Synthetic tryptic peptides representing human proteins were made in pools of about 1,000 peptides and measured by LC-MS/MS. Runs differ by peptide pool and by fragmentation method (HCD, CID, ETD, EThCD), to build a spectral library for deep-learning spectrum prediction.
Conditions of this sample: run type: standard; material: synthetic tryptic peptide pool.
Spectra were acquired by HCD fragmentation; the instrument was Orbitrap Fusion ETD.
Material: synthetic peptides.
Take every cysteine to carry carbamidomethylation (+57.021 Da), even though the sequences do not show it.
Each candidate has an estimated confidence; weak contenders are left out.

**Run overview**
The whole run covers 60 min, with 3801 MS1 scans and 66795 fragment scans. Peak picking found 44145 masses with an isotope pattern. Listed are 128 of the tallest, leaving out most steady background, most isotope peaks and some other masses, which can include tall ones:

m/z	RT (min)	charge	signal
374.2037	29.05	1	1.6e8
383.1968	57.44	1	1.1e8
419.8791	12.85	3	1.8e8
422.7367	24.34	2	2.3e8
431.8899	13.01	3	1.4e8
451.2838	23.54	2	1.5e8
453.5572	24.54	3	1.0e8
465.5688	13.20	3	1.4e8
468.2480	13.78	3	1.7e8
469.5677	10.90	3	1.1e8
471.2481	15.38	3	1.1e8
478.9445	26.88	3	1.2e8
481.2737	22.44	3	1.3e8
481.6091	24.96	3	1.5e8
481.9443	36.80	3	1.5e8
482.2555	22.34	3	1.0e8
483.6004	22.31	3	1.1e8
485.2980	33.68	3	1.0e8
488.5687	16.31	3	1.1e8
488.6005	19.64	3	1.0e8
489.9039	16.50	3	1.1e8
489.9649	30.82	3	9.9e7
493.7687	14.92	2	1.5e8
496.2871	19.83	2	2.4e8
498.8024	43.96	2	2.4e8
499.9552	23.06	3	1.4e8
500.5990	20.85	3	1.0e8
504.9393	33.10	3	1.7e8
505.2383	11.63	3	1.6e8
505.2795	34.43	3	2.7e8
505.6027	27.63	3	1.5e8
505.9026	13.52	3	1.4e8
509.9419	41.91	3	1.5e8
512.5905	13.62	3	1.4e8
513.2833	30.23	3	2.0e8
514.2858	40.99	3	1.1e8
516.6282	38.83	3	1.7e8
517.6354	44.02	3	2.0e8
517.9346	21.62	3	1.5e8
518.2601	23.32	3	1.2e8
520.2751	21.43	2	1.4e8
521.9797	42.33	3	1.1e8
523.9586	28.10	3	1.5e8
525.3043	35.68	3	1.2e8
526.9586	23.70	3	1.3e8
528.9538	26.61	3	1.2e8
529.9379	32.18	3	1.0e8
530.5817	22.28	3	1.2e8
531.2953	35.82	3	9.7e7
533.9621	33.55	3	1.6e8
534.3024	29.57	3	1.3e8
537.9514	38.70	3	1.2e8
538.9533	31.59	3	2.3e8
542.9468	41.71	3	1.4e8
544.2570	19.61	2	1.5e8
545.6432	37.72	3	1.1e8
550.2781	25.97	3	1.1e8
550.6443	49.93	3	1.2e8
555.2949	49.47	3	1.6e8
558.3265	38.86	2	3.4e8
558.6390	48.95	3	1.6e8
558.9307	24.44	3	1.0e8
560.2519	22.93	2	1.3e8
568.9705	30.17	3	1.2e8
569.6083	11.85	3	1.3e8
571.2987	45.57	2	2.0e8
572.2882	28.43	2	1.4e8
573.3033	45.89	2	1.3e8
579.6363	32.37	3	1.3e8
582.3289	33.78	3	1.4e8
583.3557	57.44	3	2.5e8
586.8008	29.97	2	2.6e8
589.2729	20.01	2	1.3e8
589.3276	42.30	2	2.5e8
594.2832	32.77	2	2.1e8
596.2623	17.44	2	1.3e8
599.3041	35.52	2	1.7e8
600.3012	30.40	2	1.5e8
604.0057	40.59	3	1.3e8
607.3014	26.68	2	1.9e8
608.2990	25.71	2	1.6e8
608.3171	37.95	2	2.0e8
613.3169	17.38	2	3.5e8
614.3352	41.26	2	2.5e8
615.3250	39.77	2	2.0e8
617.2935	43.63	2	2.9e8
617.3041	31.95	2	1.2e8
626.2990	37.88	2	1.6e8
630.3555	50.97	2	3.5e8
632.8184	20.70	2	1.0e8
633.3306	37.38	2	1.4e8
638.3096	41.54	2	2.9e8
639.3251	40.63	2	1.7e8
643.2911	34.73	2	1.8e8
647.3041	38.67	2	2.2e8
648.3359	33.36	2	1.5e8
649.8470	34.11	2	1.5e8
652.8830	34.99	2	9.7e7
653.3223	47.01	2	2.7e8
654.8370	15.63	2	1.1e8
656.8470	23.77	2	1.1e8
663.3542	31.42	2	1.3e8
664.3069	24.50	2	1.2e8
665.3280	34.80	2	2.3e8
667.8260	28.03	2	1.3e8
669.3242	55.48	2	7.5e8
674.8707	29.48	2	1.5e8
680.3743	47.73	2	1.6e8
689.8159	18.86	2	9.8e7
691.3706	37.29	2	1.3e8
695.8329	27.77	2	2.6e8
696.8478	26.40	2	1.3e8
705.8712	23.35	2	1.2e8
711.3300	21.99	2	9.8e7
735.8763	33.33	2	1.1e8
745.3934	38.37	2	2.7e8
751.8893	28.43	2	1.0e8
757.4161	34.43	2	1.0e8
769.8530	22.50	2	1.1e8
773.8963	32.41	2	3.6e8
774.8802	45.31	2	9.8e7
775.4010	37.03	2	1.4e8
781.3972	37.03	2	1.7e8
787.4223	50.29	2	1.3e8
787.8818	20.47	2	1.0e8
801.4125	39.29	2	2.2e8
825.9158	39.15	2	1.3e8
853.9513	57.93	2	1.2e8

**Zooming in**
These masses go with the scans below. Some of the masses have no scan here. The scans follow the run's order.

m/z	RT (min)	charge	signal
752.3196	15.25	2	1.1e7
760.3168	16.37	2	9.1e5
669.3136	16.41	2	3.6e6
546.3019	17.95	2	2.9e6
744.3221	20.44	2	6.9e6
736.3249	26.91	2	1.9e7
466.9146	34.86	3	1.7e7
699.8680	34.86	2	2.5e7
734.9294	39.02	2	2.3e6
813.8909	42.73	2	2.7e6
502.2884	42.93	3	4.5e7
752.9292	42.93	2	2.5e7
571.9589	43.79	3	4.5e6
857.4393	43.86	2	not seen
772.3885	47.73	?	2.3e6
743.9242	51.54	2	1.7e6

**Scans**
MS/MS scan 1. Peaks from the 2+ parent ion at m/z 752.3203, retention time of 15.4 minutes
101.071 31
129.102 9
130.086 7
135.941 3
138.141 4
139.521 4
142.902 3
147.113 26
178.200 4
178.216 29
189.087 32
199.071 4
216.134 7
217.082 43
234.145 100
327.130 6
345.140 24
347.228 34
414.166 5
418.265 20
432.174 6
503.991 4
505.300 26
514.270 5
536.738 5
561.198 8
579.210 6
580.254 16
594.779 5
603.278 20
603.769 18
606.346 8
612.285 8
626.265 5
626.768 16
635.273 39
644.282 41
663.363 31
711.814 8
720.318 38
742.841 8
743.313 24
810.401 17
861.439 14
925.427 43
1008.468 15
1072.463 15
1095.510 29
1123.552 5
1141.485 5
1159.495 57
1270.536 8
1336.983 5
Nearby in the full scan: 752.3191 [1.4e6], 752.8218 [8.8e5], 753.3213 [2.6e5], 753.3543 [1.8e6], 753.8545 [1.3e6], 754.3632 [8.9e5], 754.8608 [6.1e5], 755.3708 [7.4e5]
Top candidate: SEQSM[+15.9949]DM[+15.9949]GTSALSK
Confidence: 0.99
Alternatives: n/a
Peak identities:
101.071	immonium Q
129.102	y1-18
130.086	y1-17
147.113	y1
189.087	a2
199.071	b2-18
216.134	y2-18
217.082	b2
234.145	y2
327.130	b3-18
345.140	b3
347.228	y3
414.166	b4-18
418.265	y4
432.174	b4
505.300	y5
536.738	y10^2
561.198	b5-18
579.210	b5
580.254	y11^2
606.346	y6
612.285	y12-64^2
635.273	y12-18^2
644.282	y12^2
663.363	y7
720.318	parent-64^2
743.313	parent-18^2
810.401	y8
861.439	y9-64
925.427	y9
1008.468	y10-64
1072.463	y10
1095.510	y11-64
1141.485	y11-18
1159.495	y11

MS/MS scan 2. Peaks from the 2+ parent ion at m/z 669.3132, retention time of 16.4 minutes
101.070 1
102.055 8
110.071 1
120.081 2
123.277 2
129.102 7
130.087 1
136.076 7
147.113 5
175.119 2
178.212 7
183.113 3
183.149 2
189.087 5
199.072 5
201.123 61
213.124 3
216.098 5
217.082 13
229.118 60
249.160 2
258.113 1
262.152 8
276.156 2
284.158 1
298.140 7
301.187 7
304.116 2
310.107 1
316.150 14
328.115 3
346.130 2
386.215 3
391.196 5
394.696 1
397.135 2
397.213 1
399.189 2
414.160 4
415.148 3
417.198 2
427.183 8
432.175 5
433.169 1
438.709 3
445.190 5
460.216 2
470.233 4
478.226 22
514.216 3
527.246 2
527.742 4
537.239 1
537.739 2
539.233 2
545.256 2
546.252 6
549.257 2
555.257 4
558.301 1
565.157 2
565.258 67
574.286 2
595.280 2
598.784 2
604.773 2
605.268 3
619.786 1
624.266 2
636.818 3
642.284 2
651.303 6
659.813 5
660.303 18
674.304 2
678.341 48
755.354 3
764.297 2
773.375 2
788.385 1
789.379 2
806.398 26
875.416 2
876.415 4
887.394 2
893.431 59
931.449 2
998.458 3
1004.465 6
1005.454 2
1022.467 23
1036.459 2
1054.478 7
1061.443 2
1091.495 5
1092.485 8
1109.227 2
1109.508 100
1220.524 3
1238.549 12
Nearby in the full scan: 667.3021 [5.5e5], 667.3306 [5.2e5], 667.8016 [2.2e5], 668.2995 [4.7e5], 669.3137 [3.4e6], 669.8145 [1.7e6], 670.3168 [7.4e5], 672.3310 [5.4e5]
Top candidate: VESESQLSSERS
Confidence: 0.99
Alternatives: n/a
Peak identities:
101.070	immonium Q
102.055	immonium E
189.087	ES-28 internal
199.072	ES-18 internal
201.123	a2
216.098	SQ internal
217.082	ES internal
229.118	b2
262.152	y2
298.140	b3-18
304.116	SES internal
316.150	b3
328.115	ESE-18 internal
346.130	ESE internal
391.196	y3
394.696	y7-18^2
417.198	a4
427.183	b4-18
432.175	SESQ internal
438.709	y8-17^2
445.190	b4
460.216	y4-18
478.226	y4
514.216	b5-18
546.252	y10-18^2
555.257	y10^2
565.258	y5
678.341	y6
755.354	b7-18
773.375	b7
788.385	y7-18
789.379	y7-17
806.398	y7
875.416	y8-18
876.415	y8-17
893.431	y8
1004.465	y9-18
1005.454	y9-17
1022.467	y9
1091.495	y10-18
1092.485	y10-17
1109.508	y10
1238.549	y11

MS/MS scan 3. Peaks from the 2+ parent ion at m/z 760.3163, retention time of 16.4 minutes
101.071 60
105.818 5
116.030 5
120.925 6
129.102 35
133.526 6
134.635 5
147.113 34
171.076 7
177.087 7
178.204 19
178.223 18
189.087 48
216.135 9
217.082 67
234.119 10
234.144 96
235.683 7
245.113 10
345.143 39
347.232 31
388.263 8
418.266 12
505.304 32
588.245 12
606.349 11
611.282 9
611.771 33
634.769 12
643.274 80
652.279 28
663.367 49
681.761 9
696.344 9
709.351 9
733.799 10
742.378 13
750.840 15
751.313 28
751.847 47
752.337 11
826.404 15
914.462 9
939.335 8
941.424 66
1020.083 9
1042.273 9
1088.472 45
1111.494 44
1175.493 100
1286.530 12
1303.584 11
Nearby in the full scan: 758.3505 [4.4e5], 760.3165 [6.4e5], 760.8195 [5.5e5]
Against scan 1, the neutral mass is about 15.99 Da heavier. Shared peaks include that scan's b3, y1, y2, y3, y4, y5, y6 and y7. Shifted by that mass, divided by the ion's charge: scan 1's y8 to 826.404, y9 to 941.424, y10 to 1088.472, y11 to 1175.493, y11^2 to 588.245.
Top candidate: SEQSM[+15.9949]DM[+31.9898]GTSALSK
Confidence: 0.90
Alternatives: n/a
Peak identities:
101.071	immonium Q
129.102	y1-18
147.113	y1
189.087	a2
216.135	y2-18
217.082	b2
234.144	y2
345.143	b3
347.232	y3
418.266	y4
505.304	y5
588.245	y11^2
606.349	y6
643.274	y12-18^2
652.279	y12^2
663.367	y7
751.313	parent-18^2
826.404	y8
941.424	y9
1088.472	y10
1111.494	y11-64
1175.493	y11
1303.584	y12

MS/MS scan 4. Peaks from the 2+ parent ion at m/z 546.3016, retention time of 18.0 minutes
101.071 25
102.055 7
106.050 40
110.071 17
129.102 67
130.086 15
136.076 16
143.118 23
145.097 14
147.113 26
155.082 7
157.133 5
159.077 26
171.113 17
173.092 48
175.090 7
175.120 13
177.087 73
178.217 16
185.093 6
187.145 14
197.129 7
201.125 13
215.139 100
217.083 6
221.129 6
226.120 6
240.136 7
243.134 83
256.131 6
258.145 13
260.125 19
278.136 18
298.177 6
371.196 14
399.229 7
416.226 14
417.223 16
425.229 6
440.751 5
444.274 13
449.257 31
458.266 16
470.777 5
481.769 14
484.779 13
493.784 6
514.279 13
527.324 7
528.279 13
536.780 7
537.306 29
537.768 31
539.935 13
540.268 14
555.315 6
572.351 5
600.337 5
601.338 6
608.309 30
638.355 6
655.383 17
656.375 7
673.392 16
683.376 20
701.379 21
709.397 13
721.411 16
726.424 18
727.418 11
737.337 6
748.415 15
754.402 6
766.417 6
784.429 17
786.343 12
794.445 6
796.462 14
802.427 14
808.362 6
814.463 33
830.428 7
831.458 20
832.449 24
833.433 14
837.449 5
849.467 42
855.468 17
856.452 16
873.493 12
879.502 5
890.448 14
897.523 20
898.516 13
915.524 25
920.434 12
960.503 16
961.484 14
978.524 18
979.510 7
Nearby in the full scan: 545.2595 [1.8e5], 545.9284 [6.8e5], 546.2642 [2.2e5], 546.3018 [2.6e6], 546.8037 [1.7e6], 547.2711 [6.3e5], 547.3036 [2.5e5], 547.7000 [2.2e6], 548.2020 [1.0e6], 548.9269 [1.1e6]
Top candidate: IEQKTTLTAS
Confidence: 0.99
Alternatives: n/a
Peak identities:
101.071	immonium Q
102.055	immonium E
106.050	y1
145.097	TA-28 internal
155.082	TA-18 internal
159.077	y2-18
173.092	TA internal
177.087	y2
215.139	a2
243.134	b2
260.125	y3-18
278.136	y3
371.196	b3
399.229	b7-17^2
416.226	y8-18^2
425.229	y8^2
449.257	b8-18^2
458.266	b8^2
484.779	b9-18^2
493.784	b9^2
537.306	parent-18^2
537.768	parent-17^2
600.337	b5
673.392	a6
683.376	b6-18
701.379	b6
721.411	y7
796.462	b7-18
814.463	b7
831.458	y8-18
832.449	y8-17
849.467	y8
897.523	b8-18
898.516	b8-17
915.524	b8
960.503	y9-18
961.484	y9-17
978.524	y9

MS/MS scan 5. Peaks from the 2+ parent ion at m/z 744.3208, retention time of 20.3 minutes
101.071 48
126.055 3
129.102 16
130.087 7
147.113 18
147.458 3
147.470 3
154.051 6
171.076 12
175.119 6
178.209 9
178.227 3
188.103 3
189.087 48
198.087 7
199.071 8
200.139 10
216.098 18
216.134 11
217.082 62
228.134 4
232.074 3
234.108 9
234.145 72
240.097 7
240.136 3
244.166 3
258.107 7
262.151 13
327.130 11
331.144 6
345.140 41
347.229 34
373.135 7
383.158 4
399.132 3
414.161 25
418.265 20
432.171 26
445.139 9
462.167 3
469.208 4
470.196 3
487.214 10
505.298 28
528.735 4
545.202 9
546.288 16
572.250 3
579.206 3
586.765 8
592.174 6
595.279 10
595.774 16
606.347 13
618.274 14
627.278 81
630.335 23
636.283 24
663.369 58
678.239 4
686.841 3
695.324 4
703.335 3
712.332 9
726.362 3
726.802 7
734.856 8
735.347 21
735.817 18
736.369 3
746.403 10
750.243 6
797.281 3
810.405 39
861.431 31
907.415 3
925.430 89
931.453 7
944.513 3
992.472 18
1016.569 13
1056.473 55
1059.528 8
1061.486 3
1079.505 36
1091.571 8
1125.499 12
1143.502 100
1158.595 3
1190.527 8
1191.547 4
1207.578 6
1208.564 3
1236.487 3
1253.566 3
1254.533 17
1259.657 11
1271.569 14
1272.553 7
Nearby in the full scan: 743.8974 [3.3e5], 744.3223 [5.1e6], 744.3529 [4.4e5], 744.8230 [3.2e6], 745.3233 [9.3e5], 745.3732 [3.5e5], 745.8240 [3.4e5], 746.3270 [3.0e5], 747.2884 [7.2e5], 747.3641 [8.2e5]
Compared with scan 1, this peptide measures about 16.00 Da lighter. The peaks in common include that scan's y2, y3, y4, y5, y6, y7, y8 and y9. Shifted by that mass, divided by the ion's charge: scan 1's y10 to 1056.473, y10^2 to 528.735, y11 to 1143.502, y11^2 to 572.250, y12^2 to 636.283.
Top candidate: SEQSMDM[+15.9949]GTSALSK
Confidence: 0.99
Alternatives: n/a
Peak identities:
101.071	immonium Q
129.102	y1-18
130.087	y1-17
147.113	y1
188.103	QS-28 internal
189.087	a2
198.087	QS-18 internal
199.071	b2-18
216.098	QS internal
216.134	y2-18
217.082	b2
234.145	y2
240.097	EQ-18 internal
258.107	EQ internal
327.130	b3-18
345.140	b3
347.229	y3
414.161	b4-18
418.265	y4
432.171	b4
462.167	QSMD internal
505.298	y5
528.735	y10^2
545.202	b5-18
572.250	y11^2
606.347	y6
627.278	y12-18^2
636.283	y12^2
663.369	y7
678.239	b6
712.332	parent-64^2
746.403	y8-64
810.405	y8
861.431	y9-64
907.415	y9-18
925.430	y9
992.472	y10-64
1056.473	y10
1079.505	y11-64
1125.499	y11-18
1143.502	y11
1207.578	y12-64
1208.564	y12-64 iso1
1236.487	b12-18
1271.569	y12
1272.553	y12 iso1

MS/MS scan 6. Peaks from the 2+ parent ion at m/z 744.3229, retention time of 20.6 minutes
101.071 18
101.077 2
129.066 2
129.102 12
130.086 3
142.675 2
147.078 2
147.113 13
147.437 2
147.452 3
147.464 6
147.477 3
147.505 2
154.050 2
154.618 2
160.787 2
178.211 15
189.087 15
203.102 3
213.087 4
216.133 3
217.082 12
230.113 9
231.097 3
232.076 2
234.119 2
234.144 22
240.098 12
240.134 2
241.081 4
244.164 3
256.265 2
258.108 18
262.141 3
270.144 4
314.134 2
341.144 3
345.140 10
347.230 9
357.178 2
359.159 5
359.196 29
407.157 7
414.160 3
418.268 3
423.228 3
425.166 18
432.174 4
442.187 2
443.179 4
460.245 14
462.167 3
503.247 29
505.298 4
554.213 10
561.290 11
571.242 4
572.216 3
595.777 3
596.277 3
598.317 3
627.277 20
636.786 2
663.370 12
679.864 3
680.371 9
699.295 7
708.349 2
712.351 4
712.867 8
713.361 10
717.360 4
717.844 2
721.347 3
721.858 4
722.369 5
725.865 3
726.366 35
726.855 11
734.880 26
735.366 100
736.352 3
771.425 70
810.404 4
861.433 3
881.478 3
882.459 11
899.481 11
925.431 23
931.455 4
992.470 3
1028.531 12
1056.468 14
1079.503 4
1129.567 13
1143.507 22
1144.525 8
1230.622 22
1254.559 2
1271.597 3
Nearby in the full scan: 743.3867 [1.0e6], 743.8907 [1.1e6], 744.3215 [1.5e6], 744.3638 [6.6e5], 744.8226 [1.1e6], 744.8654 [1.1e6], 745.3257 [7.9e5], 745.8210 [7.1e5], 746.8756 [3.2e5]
Same precursor as scan 5 and at about the same time. The peaks in common include that scan's y3, y4, y5, y7, y8, y9, y10 and y11.
Top candidate: SEQSMDM[+15.9949]GTSALSK
Confidence: 0.99
Alternatives: n/a
Peak identities:
101.071	immonium Q
129.102	y1-18
130.086	y1-17
147.113	y1
189.087	a2
216.133	y2-18
217.082	b2
234.144	y2
345.140	b3
347.230	y3
359.196	SALS internal
414.160	b4-18
418.268	y4
432.174	b4
462.167	QSMD internal
505.298	y5
627.277	y12-18^2
663.370	y7
810.404	y8
861.433	y9-64
925.431	y9
992.470	y10-64
1056.468	y10
1079.503	y11-64
1143.507	y11
1144.525	y11 iso1

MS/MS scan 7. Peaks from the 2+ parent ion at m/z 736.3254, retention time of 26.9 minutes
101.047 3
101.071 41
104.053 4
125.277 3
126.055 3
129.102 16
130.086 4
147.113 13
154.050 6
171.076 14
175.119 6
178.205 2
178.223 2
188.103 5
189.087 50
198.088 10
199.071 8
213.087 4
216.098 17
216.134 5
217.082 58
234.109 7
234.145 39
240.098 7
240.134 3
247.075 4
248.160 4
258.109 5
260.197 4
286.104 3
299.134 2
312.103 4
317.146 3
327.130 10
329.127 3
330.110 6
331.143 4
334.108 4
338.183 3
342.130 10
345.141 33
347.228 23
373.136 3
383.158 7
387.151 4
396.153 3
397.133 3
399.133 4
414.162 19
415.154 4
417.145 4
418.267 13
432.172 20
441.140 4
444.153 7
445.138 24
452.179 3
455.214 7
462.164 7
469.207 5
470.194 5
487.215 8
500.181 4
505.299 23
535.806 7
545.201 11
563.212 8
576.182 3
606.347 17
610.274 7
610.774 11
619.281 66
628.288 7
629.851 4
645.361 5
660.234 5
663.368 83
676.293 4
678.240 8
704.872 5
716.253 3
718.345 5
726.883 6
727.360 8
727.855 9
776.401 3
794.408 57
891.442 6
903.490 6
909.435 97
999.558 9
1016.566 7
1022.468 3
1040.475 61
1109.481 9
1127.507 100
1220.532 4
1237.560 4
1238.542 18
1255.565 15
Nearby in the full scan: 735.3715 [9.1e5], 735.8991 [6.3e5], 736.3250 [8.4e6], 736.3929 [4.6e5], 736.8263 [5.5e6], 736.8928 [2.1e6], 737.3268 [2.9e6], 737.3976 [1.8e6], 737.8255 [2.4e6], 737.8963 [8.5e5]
Against scan 5, this peptide measures about 15.99 Da lighter. Shared peaks include scan 5's b6, y1, y2, y3, y4, y5, y6 and y7. Shifted by that mass: that scan's y8 to 794.408, y9 to 909.435, y10 to 1040.475, y11 to 1127.507, y12 to 1255.565.
Top candidate: SEQSMDMGTSALSK
Confidence: 0.99
Alternatives: n/a
Peak identities:
101.071	immonium Q
104.053	immonium M
129.102	y1-18
130.086	y1-17
147.113	y1
188.103	QS-28 internal
189.087	a2
198.088	QS-18 internal
199.071	b2-18
216.098	QS internal
216.134	y2-18
217.082	b2
234.145	y2
240.098	EQ-18 internal
247.075	MD internal
258.109	EQ internal
317.146	a3
327.130	b3-18
334.108	SMD internal
345.141	b3
347.228	y3
414.162	b4-18
418.267	y4
432.172	b4
462.164	QSMD internal
505.299	y5
545.201	b5-18
563.212	b5
606.347	y6
619.281	y12-18^2
628.288	y12^2
645.361	y7-18
660.234	b6-18
663.368	y7
678.240	b6
776.401	y8-18
794.408	y8
909.435	y9
1022.468	y10-18
1040.475	y10
1127.507	y11
1237.560	y12-18
1255.565	y12

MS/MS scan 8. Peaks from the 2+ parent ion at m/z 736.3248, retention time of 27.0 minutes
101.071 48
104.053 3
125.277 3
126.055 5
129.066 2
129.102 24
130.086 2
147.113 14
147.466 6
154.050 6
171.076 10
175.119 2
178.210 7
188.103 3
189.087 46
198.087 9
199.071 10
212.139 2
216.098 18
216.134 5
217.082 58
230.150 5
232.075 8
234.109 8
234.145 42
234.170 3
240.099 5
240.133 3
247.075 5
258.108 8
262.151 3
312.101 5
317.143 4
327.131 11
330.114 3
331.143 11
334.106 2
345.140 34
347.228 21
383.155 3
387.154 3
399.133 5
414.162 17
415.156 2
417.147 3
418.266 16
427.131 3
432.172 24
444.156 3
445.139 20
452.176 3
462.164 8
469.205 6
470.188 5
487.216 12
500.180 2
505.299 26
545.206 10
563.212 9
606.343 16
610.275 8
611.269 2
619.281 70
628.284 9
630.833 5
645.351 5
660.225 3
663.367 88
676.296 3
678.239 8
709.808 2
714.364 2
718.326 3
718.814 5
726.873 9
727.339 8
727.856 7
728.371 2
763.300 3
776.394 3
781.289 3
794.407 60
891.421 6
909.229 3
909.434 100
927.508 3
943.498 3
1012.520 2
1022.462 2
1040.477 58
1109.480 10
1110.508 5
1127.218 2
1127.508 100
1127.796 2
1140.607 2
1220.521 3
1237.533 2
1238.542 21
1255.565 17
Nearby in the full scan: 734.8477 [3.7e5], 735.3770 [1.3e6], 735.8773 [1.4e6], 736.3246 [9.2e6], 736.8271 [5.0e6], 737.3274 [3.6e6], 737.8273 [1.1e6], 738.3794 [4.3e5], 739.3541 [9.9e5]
Same precursor as scan 7 and at about the same time. Shared peaks include that scan's y6, y7, y8, y9, y10, y11, y12 and y12^2.
Top candidate: SEQSMDMGTSALSK
Confidence: 0.99
Alternatives: n/a
Peak identities:
101.071	immonium Q
104.053	immonium M
129.102	y1-18
130.086	y1-17
147.113	y1
188.103	QS-28 internal
189.087	a2
198.087	QS-18 internal
199.071	b2-18
216.098	QS internal
216.134	y2-18
217.082	b2
234.145	y2
240.099	EQ-18 internal
247.075	MD internal
258.108	EQ internal
317.143	a3
327.131	b3-18
334.106	SMD internal
345.140	b3
347.228	y3
414.162	b4-18
418.266	y4
432.172	b4
462.164	QSMD internal
505.299	y5
545.206	b5-18
563.212	b5
606.343	y6
619.281	y12-18^2
628.284	y12^2
645.351	y7-18
660.225	b6-18
663.367	y7
678.239	b6
776.394	y8-18
794.407	y8
891.421	y9-18
909.434	y9
1022.462	y10-18
1040.477	y10
1127.508	y11
1255.565	y12

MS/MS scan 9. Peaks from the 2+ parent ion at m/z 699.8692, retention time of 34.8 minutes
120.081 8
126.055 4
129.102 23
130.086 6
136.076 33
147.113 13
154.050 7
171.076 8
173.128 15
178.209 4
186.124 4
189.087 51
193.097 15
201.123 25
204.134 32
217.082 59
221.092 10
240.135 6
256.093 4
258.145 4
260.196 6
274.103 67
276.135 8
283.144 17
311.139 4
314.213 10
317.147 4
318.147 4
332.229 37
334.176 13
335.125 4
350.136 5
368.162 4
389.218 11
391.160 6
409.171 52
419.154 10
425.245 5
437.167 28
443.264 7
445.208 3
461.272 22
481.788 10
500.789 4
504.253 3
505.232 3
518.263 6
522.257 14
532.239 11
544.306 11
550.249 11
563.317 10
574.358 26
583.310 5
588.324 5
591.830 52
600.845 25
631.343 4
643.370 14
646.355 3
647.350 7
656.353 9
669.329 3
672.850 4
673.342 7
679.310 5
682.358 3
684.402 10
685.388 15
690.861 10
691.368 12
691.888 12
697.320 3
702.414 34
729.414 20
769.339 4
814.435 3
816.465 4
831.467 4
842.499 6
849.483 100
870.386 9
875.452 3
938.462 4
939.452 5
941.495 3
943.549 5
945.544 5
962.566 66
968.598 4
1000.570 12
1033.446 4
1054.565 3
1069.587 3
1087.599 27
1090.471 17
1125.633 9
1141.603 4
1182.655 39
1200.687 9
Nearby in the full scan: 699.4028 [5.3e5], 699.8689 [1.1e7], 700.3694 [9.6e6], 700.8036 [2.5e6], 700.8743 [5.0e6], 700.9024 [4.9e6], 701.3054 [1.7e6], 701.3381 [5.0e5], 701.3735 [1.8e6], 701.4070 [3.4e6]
Top candidate: SEGYLFQLEKGK
Confidence: 0.99
Alternatives: n/a
Peak identities:
120.081	immonium F
129.102	y1-18
130.086	y1-17
136.076	immonium Y
147.113	y1
186.124	y2-18
189.087	a2
193.097	GY-28 internal
204.134	y2
217.082	b2
221.092	GY internal
240.135	EK-18 internal
256.093	b3-18
258.145	EK internal
274.103	b3
276.135	FQ internal
332.229	y3
334.176	GYL internal
350.136	EGY internal
389.218	LFQ internal
409.171	a4
419.154	b4-18
425.245	y7^2
437.167	b4
443.264	y4-18
461.272	y4
481.788	y8^2
518.263	FQLE internal
522.257	a5
532.239	b5-18
550.249	b5
563.317	y9^2
574.358	y5
591.830	y10^2
647.350	y11-18^2
656.353	y11^2
669.329	a6
679.310	b6-18
684.402	y6-18
685.388	y6-17
690.861	parent-18^2
691.368	parent-18^2 iso1
697.320	b6
702.414	y6
831.467	y7-18
849.483	y7
938.462	b8
945.544	y8-17
962.566	y8
1125.633	y9
1182.655	y10

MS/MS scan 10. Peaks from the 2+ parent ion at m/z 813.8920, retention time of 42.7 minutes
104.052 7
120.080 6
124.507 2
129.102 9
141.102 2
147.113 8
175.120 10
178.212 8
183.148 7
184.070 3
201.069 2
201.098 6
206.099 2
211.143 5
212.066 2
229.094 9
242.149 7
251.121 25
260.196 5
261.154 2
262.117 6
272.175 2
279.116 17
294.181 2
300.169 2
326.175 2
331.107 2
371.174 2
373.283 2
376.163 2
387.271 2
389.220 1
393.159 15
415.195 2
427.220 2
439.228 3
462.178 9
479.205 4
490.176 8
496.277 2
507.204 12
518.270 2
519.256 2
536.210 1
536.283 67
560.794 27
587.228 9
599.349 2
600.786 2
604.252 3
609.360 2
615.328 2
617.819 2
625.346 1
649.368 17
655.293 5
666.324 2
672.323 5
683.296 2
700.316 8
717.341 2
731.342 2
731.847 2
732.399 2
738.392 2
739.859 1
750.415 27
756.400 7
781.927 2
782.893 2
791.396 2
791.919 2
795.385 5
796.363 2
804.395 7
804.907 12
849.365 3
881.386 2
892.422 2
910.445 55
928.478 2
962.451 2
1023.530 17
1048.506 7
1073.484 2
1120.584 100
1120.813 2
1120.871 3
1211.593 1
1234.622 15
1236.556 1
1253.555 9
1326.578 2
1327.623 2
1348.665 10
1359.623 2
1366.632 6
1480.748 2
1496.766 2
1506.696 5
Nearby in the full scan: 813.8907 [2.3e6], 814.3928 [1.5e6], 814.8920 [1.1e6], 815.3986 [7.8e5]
Top candidate: MFNNPICTLPTYR
Confidence: 0.99
Alternatives: n/a
Peak identities:
104.052	immonium M
120.080	immonium F
175.120	y1
183.148	PI-28 internal
201.098	NN-28 internal
211.143	PI internal
229.094	NN internal
251.121	a2
262.117	FN internal
279.116	b2
371.174	PIC internal
376.163	FNN internal
393.159	b3
439.228	y3
479.205	a4
490.176	b4-17
507.204	b4
518.270	y4-18
519.256	y4-17
536.283	y4
560.794	y9^2
587.228	b5-17
604.252	b5
617.819	y10^2
649.368	y5
666.324	y11-17^2
700.316	b6-17
717.341	b6
732.399	y6-18
739.859	y12-17^2
750.415	y6
910.445	y7
1023.530	y8
1073.484	b9-18
1120.584	y9
1234.622	y10
1348.665	y11

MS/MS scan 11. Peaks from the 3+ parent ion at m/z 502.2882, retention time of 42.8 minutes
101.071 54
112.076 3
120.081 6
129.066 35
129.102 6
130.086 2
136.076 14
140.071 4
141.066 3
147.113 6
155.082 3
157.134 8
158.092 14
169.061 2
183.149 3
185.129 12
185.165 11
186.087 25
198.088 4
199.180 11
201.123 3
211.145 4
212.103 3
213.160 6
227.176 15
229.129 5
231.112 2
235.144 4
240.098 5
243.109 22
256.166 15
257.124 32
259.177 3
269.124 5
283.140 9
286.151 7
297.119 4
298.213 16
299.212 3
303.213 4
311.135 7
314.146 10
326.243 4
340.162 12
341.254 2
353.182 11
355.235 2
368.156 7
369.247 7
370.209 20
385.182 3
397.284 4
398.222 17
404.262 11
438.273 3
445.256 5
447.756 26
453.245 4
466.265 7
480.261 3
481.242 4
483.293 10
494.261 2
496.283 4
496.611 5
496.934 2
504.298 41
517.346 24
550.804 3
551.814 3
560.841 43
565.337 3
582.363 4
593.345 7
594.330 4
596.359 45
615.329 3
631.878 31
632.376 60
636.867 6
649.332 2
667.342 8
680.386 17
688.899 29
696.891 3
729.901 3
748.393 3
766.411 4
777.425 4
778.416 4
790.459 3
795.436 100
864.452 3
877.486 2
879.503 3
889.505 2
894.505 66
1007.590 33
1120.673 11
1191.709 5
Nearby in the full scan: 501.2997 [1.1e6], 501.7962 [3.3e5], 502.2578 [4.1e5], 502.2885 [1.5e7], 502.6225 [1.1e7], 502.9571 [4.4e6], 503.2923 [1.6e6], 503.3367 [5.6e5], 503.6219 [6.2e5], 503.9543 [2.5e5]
Top candidate: GANAALLVYDITRK
Confidence: 0.99
Alternatives: n/a
Peak identities:
101.071	a2
129.066	b2
129.102	y1-18
130.086	y1-17
136.076	immonium Y
147.113	y1
157.134	AL-28 internal
158.092	AN-28 internal
185.129	AL internal
185.165	LV-28 internal
186.087	AN internal
199.180	LL-28 internal
213.160	LV internal
227.176	LL internal
243.109	b3
256.166	AAL internal
257.124	ANA internal
259.177	y4^2
286.151	a4
297.119	b4-17
298.213	ALL internal
299.212	ALL internal iso1
303.213	y2
314.146	b4
326.243	LLV internal
368.156	b5-17
369.247	AALL internal
370.209	NAAL internal
385.182	b5
397.284	ALLV internal
398.222	y6^2
404.262	y3
447.756	y7^2
480.261	b6-18
481.242	b6-17
496.283	parent-18^3
496.611	parent-17^3
504.298	y8^2
517.346	y4
560.841	y9^2
593.345	b7-18
594.330	b7-17
596.359	y10^2
631.878	y11^2
632.376	y5
680.386	y12-17^2
688.899	y12^2
777.425	y6-18
778.416	y6-17
795.436	y6
877.486	y7-17
894.505	y7
1007.590	y8
1120.673	y9
1191.709	y10

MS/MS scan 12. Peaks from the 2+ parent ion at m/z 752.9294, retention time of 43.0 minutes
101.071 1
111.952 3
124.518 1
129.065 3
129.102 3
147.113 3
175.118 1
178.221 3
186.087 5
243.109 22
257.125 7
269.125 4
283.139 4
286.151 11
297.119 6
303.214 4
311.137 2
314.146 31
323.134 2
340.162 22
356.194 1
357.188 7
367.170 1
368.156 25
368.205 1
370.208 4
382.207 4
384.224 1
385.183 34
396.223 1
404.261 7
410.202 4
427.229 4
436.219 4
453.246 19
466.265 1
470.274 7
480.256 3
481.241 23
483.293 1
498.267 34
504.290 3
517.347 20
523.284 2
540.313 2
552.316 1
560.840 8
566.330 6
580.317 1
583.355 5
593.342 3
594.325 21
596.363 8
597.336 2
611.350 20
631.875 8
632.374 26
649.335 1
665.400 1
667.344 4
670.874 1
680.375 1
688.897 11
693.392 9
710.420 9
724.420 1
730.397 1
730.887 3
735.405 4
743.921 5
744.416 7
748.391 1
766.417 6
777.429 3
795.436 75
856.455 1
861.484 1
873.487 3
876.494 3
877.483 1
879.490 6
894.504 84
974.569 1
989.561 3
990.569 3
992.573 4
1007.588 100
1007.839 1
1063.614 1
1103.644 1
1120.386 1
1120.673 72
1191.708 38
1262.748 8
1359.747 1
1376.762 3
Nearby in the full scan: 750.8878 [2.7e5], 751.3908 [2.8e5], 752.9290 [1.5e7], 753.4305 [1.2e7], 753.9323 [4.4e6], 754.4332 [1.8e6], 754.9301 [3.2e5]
The same neutral mass as scan 11, at another charge and at about the same time. Recurring here: that scan's y7, y8, y9, y9^2, y10, y10^2, y11^2 and y12^2.
Top candidate: GANAALLVYDITRK
Confidence: 0.99
Alternatives: n/a
Peak identities:
101.071	a2
129.065	b2
129.102	y1-18
147.113	y1
186.087	AN internal
243.109	b3
257.125	ANA internal
286.151	a4
297.119	b4-17
303.214	y2
314.146	b4
357.188	a5
367.170	b5-18
368.156	b5-17
370.208	NAAL internal
385.183	b5
404.261	y3
470.274	a6
480.256	b6-18
481.241	b6-17
498.267	b6
517.347	y4
560.840	y9^2
583.355	a7
593.342	b7-18
594.325	b7-17
596.363	y10^2
611.350	b7
631.875	y11^2
632.374	y5
670.874	b13-18^2
688.897	y12^2
693.392	b8-17
710.420	b8
724.420	y13^2
743.921	parent-18^2
744.416	parent-17^2
777.429	y6-18
795.436	y6
856.455	b9-17
873.487	b9
876.494	y7-18
877.483	y7-17
894.504	y7
990.569	y8-17
1007.588	y8
1103.644	y9-17
1120.673	y9
1191.708	y10
1262.748	y11

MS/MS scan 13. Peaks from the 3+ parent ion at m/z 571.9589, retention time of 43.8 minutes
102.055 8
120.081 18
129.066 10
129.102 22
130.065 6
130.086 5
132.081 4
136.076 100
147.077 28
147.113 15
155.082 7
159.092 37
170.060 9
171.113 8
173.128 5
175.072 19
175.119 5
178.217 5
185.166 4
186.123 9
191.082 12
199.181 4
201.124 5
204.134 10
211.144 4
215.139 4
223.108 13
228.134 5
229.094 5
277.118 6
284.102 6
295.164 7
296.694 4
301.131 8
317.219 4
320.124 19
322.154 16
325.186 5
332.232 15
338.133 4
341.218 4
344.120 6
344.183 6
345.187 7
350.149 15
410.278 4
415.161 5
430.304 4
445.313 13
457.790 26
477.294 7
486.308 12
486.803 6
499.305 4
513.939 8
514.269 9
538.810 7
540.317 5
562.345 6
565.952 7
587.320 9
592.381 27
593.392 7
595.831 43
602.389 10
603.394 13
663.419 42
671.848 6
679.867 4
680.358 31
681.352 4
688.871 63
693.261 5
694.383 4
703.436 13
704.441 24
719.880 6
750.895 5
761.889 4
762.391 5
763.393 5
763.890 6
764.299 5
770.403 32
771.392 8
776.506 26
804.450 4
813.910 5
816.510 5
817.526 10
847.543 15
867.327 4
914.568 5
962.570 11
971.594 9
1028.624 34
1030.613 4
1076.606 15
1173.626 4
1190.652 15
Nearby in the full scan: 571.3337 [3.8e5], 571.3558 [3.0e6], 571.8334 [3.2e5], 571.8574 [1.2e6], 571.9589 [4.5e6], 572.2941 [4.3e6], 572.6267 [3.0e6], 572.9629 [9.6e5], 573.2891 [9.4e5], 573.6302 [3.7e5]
Top candidate: SSYWNNDALAFLGKK
Confidence: 0.99
Alternatives: n/a
Peak identities:
120.081	immonium F
129.102	y1-18
130.086	y1-17
136.076	immonium Y
147.077	a2
147.113	y1
159.092	immonium W
171.113	LG internal
175.072	b2
186.123	GK internal
229.094	NN internal
296.694	y5^2
301.131	WN internal
320.124	b3-18
322.154	YW-28 internal
332.232	y3
338.133	b3
344.120	NND internal
350.149	YW internal
415.161	NNDA internal
445.313	y4
513.939	y13^3
514.269	y13^3 iso1
538.810	y10^2
565.952	parent-18^3
587.320	y11-17^2
592.381	y5
593.392	y5 iso1
595.831	y11^2
663.419	y6
679.867	y12-18^2
680.358	y12-17^2
688.871	y12^2
761.889	y13-17^2
762.391	y13-17^2 iso1
770.403	y13^2
776.506	y7
813.910	y14^2
847.543	y8
867.327	b7
962.570	y9
1076.606	y10
1173.626	y11-17
1190.652	y11

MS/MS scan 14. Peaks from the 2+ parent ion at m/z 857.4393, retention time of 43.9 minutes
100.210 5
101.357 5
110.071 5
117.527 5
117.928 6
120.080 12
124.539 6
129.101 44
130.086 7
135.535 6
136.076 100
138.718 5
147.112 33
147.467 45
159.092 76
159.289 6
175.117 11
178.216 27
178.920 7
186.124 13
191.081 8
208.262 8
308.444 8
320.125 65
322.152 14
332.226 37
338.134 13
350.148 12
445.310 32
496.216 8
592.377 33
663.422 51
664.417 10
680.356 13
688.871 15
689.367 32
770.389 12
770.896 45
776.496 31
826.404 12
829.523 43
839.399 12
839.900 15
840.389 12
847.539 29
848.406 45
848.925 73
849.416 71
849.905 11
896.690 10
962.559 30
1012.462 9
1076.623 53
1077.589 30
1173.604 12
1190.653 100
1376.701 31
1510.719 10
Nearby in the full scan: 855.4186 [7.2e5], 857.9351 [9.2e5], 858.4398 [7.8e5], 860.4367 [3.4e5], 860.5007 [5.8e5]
The same neutral mass as scan 13, at another charge and at about the same time. The peaks in common include that scan's y6, y7, y8, y9, y10, y11, y12^2 and y13^2.
Top candidate: SSYWNNDALAFLGKK
Confidence: 0.90
Alternatives: n/a
Peak identities:
120.080	immonium F
129.101	y1-18
130.086	y1-17
136.076	immonium Y
147.112	y1
159.092	immonium W
186.124	GK internal
320.125	b3-18
322.152	YW-28 internal
332.226	y3
338.134	b3
350.148	YW internal
445.310	y4
592.377	y5
663.422	y6
664.417	y6 iso1
680.356	y12-17^2
688.871	y12^2
770.389	y13^2
776.496	y7
847.539	y8
848.406	parent-18^2
848.925	parent-17^2
849.416	parent-17^2 iso1
849.905	parent-17^2 iso2
962.559	y9
1076.623	y10
1173.604	y11-17
1190.653	y11
1376.701	y12

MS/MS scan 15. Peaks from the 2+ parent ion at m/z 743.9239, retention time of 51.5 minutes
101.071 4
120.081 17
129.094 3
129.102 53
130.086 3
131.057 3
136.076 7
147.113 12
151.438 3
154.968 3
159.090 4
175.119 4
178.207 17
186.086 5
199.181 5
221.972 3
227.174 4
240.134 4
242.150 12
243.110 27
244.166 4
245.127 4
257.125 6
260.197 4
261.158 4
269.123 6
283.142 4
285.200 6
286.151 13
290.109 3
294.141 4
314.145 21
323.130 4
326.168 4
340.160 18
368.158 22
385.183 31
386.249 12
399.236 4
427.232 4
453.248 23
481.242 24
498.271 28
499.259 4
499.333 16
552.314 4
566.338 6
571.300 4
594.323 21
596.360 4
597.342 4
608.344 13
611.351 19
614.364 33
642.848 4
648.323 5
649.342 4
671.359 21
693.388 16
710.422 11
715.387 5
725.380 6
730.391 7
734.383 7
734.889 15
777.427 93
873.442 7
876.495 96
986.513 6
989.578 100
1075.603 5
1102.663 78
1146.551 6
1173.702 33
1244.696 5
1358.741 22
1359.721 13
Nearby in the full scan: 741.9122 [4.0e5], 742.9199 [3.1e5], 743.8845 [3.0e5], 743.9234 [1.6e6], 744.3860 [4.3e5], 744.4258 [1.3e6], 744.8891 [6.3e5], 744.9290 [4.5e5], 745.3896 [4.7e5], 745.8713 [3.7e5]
Top candidate: none found

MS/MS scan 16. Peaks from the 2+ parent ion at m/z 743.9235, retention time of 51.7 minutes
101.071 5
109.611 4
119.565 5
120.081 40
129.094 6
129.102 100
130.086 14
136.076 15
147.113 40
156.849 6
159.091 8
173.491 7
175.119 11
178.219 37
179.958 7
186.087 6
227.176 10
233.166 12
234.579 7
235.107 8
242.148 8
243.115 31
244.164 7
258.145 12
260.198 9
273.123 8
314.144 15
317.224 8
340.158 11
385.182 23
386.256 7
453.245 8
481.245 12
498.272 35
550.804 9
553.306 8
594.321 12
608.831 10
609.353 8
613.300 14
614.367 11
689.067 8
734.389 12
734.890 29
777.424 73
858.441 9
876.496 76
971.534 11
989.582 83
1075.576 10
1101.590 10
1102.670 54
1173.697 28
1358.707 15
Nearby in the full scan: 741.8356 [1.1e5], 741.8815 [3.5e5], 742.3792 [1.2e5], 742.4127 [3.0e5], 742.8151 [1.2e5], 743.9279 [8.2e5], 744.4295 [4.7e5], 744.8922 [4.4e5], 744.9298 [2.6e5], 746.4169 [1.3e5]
Against scan 11, this peptide measures about 18.01 Da lighter. Recurring here: scan 11's b3, b4, b5 and y1. Shifted by that mass: scan 11's y3 to 386.256, y5 to 614.367, y6 to 777.424, y7 to 876.496, y8 to 989.582.
Top candidate: GANAALLVYDIT[-18.0106]RK
Confidence: 0.80
Alternatives: GANAALLVYD[-18.0106]ITRK 0.10
Localization is not certain.
Peak identities for the leading candidate:
101.071	a2
129.102	y1-18
130.086	y1-17
136.076	immonium Y
147.113	y1
186.087	AN internal
227.176	LL internal
243.115	b3
314.144	b4
385.182	b5
386.256	y3
481.245	b6-17
498.272	b6
594.321	b7-17
614.367	y5
777.424	y6
876.496	y7
989.582	y8
1101.590	b11
1102.670	y9
1173.697	y10

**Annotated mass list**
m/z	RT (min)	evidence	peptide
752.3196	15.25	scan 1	SEQSM[+15.9949]DM[+15.9949]GTSALSK
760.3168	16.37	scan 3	SEQSM[+15.9949]DM[+31.9898]GTSALSK
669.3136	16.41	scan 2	VESESQLSSERS
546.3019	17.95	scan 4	IEQKTTLTAS
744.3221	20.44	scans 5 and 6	SEQSMDM[+15.9949]GTSALSK
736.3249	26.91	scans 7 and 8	SEQSMDMGTSALSK
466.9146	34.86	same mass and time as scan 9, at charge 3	SEGYLFQLEKGK
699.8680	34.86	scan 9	SEGYLFQLEKGK
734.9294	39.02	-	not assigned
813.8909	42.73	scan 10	MFNNPICTLPTYR
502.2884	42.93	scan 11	GANAALLVYDITRK
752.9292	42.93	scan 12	GANAALLVYDITRK
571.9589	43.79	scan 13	SSYWNNDALAFLGKK
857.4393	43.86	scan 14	SSYWNNDALAFLGKK
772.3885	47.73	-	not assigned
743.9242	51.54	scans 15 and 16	GANAALLVYDIT[-18.0106]RK (site uncertain)